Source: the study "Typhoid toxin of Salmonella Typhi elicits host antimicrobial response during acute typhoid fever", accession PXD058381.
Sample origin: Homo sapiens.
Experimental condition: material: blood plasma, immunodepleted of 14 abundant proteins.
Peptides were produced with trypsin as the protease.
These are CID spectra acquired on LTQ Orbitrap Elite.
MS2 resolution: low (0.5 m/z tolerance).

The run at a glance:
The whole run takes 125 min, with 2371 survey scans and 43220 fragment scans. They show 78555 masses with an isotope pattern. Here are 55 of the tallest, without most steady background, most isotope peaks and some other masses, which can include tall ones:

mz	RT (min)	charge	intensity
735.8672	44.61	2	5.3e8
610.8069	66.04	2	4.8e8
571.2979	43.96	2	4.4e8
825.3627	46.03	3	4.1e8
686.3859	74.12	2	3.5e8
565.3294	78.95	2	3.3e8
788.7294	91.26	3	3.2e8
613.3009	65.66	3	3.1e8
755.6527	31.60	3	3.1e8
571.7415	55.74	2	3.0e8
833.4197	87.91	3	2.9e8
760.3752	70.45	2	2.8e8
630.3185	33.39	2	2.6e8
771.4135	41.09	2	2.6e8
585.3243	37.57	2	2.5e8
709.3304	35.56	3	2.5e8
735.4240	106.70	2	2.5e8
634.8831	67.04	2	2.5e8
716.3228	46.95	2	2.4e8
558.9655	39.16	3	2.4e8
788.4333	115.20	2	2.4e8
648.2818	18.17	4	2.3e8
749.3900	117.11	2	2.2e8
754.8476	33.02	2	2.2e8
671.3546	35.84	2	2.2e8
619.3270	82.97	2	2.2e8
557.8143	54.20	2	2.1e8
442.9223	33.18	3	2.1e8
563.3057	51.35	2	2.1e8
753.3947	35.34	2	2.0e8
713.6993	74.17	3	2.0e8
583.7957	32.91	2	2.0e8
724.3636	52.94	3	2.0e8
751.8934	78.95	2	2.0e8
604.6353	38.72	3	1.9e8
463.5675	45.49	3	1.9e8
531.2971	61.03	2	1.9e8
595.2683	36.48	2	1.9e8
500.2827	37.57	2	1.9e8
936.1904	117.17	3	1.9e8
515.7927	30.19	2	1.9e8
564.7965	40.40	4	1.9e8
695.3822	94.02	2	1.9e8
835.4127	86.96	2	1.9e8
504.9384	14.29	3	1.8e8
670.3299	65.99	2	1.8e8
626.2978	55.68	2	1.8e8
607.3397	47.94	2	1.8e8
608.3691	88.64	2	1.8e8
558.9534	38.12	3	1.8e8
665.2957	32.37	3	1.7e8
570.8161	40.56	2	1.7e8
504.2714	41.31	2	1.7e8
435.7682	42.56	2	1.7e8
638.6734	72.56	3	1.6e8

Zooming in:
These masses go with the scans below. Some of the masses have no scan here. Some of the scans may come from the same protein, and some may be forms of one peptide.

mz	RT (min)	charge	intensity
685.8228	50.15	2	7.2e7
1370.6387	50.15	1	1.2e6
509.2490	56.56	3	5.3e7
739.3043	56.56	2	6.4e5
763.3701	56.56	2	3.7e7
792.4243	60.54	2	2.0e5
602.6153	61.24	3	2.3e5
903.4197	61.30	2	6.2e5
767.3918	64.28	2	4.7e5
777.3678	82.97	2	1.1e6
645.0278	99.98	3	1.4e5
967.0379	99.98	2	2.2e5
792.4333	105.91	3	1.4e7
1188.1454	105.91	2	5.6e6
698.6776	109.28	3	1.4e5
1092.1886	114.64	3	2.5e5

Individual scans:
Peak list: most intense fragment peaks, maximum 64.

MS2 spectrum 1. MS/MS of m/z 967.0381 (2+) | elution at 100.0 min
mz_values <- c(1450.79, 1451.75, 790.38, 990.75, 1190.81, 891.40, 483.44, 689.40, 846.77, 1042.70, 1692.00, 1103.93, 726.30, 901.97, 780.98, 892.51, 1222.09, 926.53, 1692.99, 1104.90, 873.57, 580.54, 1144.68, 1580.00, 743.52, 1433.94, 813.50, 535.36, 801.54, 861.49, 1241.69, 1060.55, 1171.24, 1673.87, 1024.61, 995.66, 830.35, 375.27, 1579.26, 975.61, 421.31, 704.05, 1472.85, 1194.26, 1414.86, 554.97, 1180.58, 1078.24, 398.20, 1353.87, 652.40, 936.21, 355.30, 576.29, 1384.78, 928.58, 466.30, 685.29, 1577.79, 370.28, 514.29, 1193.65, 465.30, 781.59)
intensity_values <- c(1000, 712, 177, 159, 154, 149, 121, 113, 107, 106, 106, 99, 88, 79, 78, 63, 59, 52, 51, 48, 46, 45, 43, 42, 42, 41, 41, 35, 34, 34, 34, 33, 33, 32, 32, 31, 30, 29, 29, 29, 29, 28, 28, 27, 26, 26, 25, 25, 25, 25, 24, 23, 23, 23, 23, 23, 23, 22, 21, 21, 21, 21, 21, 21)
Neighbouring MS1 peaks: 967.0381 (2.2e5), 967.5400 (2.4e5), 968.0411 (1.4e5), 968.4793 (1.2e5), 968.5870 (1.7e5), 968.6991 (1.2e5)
Possible sequences:
1. LQLQPYSLVTTLNSDLK [99%]
Marked peaks: 355.30 (b3) | 375.27 (y3) | 465.30 (b4-H2O) | 466.30 (b4-NH3) | 483.44 (b4) | 576.29 (y5) | 580.54 (b5) | 689.40 (y6) | 726.30 (y13++ or b6-NH3) | 743.52 (b6) | 790.38 (y7 or y14++) | 813.50 (b7-NH3) | 830.35 (b7) | 846.77 (y15++) | 873.57 (y8-H2O) | 891.40 (y8) | 892.51 (y8 13C) | 926.53 (b8-NH3) | 990.75 (y9) | 1024.61 (b9-H2O) | 1042.70 (b9) | 1103.93 (y10) | 1104.90 (y10 13C) | 1190.81 (y11) | 1353.87 (y12) | 1433.94 (y13-NH3) | 1450.79 (y13) | 1451.75 (y13 13C) | 1692.00 (y15) | 1692.99 (y15 13C)

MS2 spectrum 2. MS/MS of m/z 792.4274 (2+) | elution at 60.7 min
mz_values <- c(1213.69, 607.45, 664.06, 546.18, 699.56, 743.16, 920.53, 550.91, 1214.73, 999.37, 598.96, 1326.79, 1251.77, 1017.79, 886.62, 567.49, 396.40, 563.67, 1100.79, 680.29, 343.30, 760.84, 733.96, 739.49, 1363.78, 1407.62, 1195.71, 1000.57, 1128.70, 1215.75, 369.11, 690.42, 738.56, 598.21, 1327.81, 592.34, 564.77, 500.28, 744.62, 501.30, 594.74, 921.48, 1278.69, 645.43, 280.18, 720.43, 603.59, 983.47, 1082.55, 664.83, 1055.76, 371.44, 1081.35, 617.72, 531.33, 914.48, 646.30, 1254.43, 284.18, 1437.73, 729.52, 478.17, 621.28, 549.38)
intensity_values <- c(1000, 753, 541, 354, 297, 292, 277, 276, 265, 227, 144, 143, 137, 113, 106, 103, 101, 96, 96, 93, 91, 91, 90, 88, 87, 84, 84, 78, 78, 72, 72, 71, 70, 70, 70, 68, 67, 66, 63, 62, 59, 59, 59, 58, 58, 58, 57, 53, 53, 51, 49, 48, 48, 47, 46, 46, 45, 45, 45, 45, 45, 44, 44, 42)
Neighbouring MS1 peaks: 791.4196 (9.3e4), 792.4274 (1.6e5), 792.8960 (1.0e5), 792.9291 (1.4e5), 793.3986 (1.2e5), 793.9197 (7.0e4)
Possible sequences:
1. VSALLT[Dehydrated]PAEQTGTWK [85%]
Marked peaks: 343.30 (a4) | 371.44 (b4) | 549.38 (b6-H2O) | 550.91 (y10++) | 567.49 (b6) | 592.34 (y5) | 607.45 (y11++) | 664.06 (y12++) | 699.56 (y13++) | 720.43 (y6) | 733.96 (y14-H2O++) | 743.16 (y14++) | 920.53 (y8) | 921.48 (y8 13C) | 1082.55 (y10-H2O) | 1100.79 (y10) | 1195.71 (y11-H2O) | 1213.69 (y11) | 1214.73 (y11 13C) | 1251.77 (b13) | 1326.79 (y12) | 1327.81 (y12 13C) | 1437.73 (b14)

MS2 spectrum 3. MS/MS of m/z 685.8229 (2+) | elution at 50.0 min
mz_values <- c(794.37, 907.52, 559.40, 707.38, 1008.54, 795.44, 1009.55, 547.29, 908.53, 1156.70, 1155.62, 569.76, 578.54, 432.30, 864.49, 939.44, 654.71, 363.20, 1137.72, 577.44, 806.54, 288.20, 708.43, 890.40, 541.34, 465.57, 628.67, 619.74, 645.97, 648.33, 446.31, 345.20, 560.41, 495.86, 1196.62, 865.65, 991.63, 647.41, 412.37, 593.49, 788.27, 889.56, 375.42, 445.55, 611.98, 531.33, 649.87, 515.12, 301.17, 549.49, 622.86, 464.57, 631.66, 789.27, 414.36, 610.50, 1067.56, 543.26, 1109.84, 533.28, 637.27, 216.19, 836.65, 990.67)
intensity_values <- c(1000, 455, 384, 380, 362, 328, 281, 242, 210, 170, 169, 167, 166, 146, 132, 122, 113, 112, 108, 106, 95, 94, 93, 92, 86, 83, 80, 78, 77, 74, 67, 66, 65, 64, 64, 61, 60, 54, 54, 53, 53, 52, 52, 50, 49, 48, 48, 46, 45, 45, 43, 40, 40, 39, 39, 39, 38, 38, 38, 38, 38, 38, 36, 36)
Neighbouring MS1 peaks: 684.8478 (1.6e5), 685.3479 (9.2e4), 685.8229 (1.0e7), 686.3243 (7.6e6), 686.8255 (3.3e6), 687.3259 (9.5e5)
Possible sequences:
1. NTFTLSC[Carbamidomethyl]DGSLR [99%]
Marked peaks: 216.19 (b2) | 288.20 (y2) | 345.20 (b3-H2O) | 363.20 (b3) | 375.42 (y3) | 414.36 (y4-H2O) | 432.30 (y4) | 446.31 (b4-H2O) | 547.29 (y5) | 549.49 (a5) | 559.40 (b5-H2O) | 577.44 (b5) | 578.54 (y10++) | 647.41 (b6-NH3) | 707.38 (y6) | 708.43 (y6 13C) | 794.37 (y7) | 795.44 (y7 13C) | 806.54 (b7-H2O) | 889.56 (y8-H2O) | 890.40 (y8-NH3) | 907.52 (y8) | 908.53 (y8 13C) | 939.44 (b8) | 1008.54 (y9) | 1009.55 (y9 13C) | 1155.62 (y10) | 1196.62 (b11)

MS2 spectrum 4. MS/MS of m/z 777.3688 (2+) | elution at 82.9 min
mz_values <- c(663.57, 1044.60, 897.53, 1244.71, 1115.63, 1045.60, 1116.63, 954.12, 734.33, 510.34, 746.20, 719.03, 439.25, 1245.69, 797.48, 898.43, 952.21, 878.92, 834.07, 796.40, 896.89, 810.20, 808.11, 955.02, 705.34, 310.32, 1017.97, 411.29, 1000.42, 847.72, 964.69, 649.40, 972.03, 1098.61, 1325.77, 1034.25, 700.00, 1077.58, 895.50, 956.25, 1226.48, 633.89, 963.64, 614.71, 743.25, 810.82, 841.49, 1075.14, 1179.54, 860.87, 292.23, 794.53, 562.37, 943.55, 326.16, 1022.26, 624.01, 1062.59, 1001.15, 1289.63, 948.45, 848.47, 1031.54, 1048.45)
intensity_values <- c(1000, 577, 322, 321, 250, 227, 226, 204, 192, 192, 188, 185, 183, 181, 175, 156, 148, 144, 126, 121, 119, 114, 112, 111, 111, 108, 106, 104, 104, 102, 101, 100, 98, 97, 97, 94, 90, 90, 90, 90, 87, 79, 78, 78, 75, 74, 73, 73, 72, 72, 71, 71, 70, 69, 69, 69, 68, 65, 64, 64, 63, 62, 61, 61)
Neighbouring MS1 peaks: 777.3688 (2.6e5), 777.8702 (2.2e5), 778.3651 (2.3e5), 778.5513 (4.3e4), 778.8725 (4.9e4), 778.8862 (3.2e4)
Possible sequences:
1. [Formyl]-AEPLAFTFSHDYK [90%]
Marked peaks: 292.23 (y2-H2O) | 310.32 (y2) | 326.16 (b3) | 411.29 (a4) | 439.25 (b4) | 510.34 (b5) | 562.37 (y4) | 649.40 (y5) | 663.57 (y11++) | 796.40 (y6) | 897.53 (y7) | 898.43 (y7 13C) | 1044.60 (y8) | 1045.60 (y8 13C) | 1098.61 (y9-NH3) | 1115.63 (y9) | 1244.71 (b11) | 1245.69 (b11 13C) | 1325.77 (y11)

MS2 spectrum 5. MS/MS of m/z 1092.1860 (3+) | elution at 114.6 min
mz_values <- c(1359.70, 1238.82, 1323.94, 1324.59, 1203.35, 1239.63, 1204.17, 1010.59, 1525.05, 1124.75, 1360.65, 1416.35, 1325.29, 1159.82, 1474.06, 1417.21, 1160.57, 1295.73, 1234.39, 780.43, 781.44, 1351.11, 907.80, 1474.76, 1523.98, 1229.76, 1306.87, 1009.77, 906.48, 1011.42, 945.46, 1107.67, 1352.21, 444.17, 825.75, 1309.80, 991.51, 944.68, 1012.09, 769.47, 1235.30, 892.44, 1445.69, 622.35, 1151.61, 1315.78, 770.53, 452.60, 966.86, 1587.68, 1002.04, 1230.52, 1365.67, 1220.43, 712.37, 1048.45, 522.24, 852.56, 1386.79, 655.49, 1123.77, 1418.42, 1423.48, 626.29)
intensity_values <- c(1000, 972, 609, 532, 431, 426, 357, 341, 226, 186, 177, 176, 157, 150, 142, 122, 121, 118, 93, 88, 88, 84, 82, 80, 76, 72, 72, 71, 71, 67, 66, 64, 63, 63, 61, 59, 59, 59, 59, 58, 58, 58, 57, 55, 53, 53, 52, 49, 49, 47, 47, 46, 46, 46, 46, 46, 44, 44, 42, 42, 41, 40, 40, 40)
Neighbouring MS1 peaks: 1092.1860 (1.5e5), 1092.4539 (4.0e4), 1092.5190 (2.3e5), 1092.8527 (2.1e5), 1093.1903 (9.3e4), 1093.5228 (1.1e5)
Possible sequences:
1. LNTDIAGLASAIDMSTNYNSDSLHFSN[Deamidated]VFR [45%]
2. LNTDIAGLASAIDMSTNYN[Deamidated]SDSLHFSNVFR [35%]
3. LNTDIAGLASAIDMSTN[Deamidated]YNSDSLHFSNVFR [5%]
The site of the modification is ambiguous.
Marked peaks for the leading candidate: 444.17 (b4) | 655.49 (y11++) | 780.43 (b8-H2O) | 1010.59 (y17++) | 1107.67 (y9) | 1124.75 (y19++) | 1159.82 (y20++) | 1203.35 (y21++) | 1238.82 (y22++) | 1295.73 (y23++) | 1309.80 (y11) | 1323.94 (y24++) | 1351.11 (y25-NH3++ or y25-H2O++) | 1359.70 (y25++) | 1386.79 (b14) | 1416.35 (y26++) | 1474.06 (y27++)

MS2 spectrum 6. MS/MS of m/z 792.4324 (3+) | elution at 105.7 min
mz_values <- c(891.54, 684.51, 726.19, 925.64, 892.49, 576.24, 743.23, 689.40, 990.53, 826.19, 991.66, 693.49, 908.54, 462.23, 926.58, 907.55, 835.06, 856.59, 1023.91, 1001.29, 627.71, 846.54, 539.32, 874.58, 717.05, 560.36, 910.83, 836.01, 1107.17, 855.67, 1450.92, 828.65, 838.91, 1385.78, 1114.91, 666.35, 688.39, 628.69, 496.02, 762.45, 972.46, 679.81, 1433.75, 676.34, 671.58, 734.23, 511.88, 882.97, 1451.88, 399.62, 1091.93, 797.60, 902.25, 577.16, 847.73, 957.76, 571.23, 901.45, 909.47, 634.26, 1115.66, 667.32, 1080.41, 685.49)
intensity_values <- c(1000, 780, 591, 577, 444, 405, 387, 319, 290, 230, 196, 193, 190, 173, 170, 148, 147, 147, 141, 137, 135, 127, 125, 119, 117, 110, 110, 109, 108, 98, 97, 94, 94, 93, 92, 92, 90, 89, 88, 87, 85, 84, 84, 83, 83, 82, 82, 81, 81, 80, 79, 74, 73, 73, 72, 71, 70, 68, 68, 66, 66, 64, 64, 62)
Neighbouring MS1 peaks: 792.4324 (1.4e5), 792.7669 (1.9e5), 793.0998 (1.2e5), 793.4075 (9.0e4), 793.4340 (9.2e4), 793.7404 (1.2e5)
Against scan 1, the neutral mass is about 442.21 Da heavier. Shared peaks include scan 1's y5, y6, y8, y9, y13 and y15++. Moved by the same mass: that scan's b3 to 797.60 (b7 here), b4 to 925.64 (b8 here).
Possible sequences:
1. QTVNLQLQPYSLVTTLNSDLK [99%]
Marked peaks: 462.23 (y4) | 496.02 (y9++) | 539.32 (b5-NH3) | 576.24 (y5) | 577.16 (y5 13C) | 666.35 (b6-H2O) | 684.51 (b12-H2O++ or b6) | 689.40 (y6) | 693.49 (b12++) | 717.05 (y13-H2O++) | 726.19 (y13++) | 743.23 (b13++) | 797.60 (b7) | 835.06 (b15-H2O++) | 846.54 (y15++) | 891.54 (y8) | 892.49 (y8 13C) | 901.45 (y16-H2O++) | 907.55 (b8-H2O) | 908.54 (b8-NH3) | 909.47 (b8-NH3 13C) | 910.83 (y16++) | 925.64 (b8) | 926.58 (b8 13C) | 957.76 (b17++) | 990.53 (y9) | 991.66 (y9 13C) | 1001.29 (b18++) | 1385.78 (b12) | 1433.75 (y13-NH3) | 1450.92 (y13) | 1451.88 (y13 13C)

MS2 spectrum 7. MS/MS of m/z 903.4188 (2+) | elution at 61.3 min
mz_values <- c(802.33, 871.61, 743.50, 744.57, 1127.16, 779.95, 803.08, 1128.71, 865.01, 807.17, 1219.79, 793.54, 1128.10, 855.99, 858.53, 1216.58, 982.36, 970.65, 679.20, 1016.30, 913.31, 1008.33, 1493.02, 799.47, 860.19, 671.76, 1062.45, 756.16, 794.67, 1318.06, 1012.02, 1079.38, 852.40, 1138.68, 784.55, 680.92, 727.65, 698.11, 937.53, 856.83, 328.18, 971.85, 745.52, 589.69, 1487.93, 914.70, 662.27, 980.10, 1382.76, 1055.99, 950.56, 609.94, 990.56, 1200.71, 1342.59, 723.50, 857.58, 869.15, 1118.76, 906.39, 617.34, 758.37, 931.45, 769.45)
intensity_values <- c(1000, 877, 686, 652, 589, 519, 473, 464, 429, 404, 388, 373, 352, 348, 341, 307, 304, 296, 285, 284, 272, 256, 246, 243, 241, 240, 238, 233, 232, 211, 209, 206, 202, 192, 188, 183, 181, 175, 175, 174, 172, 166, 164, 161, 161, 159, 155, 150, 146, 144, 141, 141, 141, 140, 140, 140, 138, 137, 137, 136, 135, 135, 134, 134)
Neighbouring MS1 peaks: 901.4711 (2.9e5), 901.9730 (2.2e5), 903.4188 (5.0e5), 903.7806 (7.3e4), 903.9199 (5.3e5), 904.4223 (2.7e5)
Possible sequences:
1. MAPFTMTIDAHTNGNGK [99%]
Marked peaks: 679.20 (b6) | 779.95 (b7) | 802.33 (y15++) | 913.31 (y9) | 1008.33 (b9) | 1079.38 (b10) | 1127.16 (y11) | 1128.10 (y11 13C) | 1216.58 (b11) | 1342.59 (y13-NH3)

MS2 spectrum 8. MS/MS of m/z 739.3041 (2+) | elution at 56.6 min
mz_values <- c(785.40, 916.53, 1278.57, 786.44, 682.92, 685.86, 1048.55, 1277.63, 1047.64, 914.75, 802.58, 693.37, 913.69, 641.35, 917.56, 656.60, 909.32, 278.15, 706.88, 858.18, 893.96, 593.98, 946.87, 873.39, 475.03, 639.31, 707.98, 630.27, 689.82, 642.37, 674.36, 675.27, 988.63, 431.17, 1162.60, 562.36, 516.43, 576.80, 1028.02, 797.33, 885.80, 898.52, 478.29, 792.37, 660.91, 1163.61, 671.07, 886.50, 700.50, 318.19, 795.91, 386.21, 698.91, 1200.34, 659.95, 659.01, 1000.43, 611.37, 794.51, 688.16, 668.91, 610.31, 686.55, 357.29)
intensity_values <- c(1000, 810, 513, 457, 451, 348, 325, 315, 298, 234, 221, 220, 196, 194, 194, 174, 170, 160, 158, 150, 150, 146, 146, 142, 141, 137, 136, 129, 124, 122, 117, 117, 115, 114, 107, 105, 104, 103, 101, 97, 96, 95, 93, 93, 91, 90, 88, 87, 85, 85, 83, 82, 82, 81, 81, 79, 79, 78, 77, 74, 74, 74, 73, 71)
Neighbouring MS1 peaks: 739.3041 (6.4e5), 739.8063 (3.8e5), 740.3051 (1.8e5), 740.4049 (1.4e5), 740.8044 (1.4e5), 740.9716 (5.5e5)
Possible sequences:
1. LSN[Deamidated]DMMGSYAEMK [95%]
Marked peaks: 278.15 (y2) | 431.17 (b4) | 478.29 (y4) | 562.36 (b5) | 639.31 (y11++) | 641.35 (y5) | 682.92 (y12++) | 693.37 (b6) | 785.40 (y7) | 786.44 (y7 13C) | 898.52 (y8-H2O) | 916.53 (y8) | 917.56 (y8 13C) | 1000.43 (b9) | 1047.64 (y9) | 1162.60 (y10) | 1163.61 (y10 13C) | 1277.63 (y11)

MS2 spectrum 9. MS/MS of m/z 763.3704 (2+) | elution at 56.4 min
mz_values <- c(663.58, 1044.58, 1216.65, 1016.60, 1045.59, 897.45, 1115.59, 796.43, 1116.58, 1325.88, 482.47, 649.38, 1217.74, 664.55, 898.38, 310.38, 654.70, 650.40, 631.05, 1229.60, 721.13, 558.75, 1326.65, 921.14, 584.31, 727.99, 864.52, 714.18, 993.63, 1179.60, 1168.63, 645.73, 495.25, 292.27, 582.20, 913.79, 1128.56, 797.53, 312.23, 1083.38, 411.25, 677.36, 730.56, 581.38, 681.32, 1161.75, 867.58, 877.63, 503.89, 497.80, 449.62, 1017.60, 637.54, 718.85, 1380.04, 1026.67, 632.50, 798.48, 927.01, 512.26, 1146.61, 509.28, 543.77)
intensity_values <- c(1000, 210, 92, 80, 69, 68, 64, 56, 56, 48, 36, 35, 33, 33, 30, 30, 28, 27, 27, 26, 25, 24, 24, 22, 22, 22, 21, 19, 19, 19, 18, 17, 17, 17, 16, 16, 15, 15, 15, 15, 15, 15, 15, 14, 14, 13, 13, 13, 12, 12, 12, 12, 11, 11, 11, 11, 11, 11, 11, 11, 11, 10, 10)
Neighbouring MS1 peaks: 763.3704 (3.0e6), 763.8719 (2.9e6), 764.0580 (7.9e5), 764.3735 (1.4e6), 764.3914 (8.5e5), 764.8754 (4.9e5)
Relative to scan 4, this peptide measures about 28.00 Da lighter. Shared peaks include scan 4's y2, y5, y6, y7, y8, y9, y11 and y11++. Moved by the same mass: that scan's b5 to 482.47, b11 to 1216.65.
Possible sequences:
1. AEPLAFTFSHDYK [99%]
Marked peaks: 310.38 (y2) | 482.47 (b5) | 649.38 (y5) | 663.58 (y11++) | 727.99 (y12++) | 796.43 (y6) | 797.53 (y6 13C) | 897.45 (y7) | 898.38 (y7 13C) | 1044.58 (y8) | 1045.59 (y8 13C) | 1115.59 (y9) | 1116.58 (y9 13C) | 1216.65 (b11) | 1217.74 (b11 13C) | 1325.88 (y11)

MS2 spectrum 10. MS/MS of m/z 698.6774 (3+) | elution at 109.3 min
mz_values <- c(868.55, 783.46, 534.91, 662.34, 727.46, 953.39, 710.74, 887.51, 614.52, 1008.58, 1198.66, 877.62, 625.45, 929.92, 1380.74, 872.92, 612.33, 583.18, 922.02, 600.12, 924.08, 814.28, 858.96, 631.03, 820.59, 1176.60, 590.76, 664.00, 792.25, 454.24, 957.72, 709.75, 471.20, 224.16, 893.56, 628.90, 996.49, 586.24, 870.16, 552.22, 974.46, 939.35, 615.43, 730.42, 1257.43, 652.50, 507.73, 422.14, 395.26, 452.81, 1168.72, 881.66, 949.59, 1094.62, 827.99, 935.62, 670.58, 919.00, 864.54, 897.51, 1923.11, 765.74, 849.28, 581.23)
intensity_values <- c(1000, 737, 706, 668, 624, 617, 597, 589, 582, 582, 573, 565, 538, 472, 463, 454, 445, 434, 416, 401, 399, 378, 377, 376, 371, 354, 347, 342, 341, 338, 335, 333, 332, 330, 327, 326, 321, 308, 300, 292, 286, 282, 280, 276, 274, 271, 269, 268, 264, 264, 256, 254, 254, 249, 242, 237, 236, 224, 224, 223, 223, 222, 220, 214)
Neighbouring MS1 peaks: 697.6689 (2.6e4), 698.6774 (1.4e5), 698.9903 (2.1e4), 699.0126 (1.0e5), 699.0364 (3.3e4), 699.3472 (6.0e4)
Possible sequences:
1. [Formyl]-FDHTNSLNIAGLSLDFSSK [85%]
Marked peaks: 422.14 (b7++) | 583.18 (y5) | 600.12 (b11++) | 730.42 (b6) | 783.46 (y7 or y15++) | 814.28 (b15++) | 887.51 (b16++) | 939.35 (b8-H2O) | 953.39 (y9) | 974.46 (b18++) | 1198.66 (b11)

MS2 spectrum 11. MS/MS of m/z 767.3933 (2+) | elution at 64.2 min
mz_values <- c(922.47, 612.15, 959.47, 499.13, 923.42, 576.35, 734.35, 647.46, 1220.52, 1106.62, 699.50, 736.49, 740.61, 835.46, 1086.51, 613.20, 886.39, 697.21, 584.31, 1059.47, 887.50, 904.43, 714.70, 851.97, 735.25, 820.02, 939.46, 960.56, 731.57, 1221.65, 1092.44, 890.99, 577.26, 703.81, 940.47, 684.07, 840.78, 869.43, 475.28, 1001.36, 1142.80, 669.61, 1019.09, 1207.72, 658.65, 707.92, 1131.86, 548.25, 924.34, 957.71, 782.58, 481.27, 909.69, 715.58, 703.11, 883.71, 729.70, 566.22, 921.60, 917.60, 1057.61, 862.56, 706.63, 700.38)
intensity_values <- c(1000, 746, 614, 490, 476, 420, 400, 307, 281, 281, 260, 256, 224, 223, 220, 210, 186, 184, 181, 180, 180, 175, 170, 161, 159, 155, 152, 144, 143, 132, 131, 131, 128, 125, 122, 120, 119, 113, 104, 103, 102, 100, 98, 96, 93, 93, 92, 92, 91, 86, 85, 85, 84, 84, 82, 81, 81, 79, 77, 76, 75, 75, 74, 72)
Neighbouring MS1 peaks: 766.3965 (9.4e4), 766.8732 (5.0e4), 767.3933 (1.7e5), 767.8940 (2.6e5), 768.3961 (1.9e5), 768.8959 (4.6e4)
Possible sequences:
1. [Formyl]-IGQDGISTSATTNLK [90%]
Marked peaks: 475.28 (y4) | 481.27 (b5-H2O) | 499.13 (b5) | 576.35 (y5) | 577.26 (y5 13C) | 584.31 (a6) | 612.15 (b6) | 613.20 (b6 13C) | 647.46 (y6) | 699.50 (b7) | 700.38 (b7 13C) | 734.35 (y7) | 735.25 (y7 13C) | 835.46 (y8) | 869.43 (b9-H2O) | 904.43 (y9-H2O) | 922.47 (y9) | 923.42 (y9 13C) | 1059.47 (b11) | 1092.44 (y11) | 1207.72 (y12)

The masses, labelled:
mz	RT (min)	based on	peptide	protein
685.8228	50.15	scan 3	NTFTLSC[Carbamidomethyl]DGSLR	APOB
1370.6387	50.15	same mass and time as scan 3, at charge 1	NTFTLSC[Carbamidomethyl]DGSLR	APOB
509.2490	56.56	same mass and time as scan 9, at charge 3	AEPLAFTFSHDYK	APOB
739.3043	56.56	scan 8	LSN[Deamidated]DMMGSYAEMK	APOB
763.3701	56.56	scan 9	AEPLAFTFSHDYK	APOB
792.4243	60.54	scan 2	VSALLT[Dehydrated]PAEQTGTWK	APOB
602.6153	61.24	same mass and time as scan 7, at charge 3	MAPFTMTIDAHTNGNGK	APOB
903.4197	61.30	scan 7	MAPFTMTIDAHTNGNGK	APOB
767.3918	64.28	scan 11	[Formyl]-IGQDGISTSATTNLK	APOB
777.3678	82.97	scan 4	[Formyl]-AEPLAFTFSHDYK	APOB
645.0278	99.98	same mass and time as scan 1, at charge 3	LQLQPYSLVTTLNSDLK	APOB
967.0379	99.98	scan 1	LQLQPYSLVTTLNSDLK	APOB
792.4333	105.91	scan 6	QTVNLQLQPYSLVTTLNSDLK	APOB
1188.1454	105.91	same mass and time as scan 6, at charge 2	QTVNLQLQPYSLVTTLNSDLK	APOB
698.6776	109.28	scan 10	[Formyl]-FDHTNSLNIAGLSLDFSSK	APOB
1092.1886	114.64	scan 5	LNTDIAGLASAIDMSTNYNSDSLHFSN[Deamidated]VFR (site uncertain)	APOB

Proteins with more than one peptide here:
- Scans 1, 2, 3, 4, 5, 6, 7, 8, 9, 10 and 11: 10 peptides of Apolipoprotein B-100 (APOB, P04114). These scans cover residues 1416-1427, 1647-1661, 1738-1769, 1782-1802, 1868-1897, 1900-1916, 1935-1947 and 1968-1982 of its 4563 residues.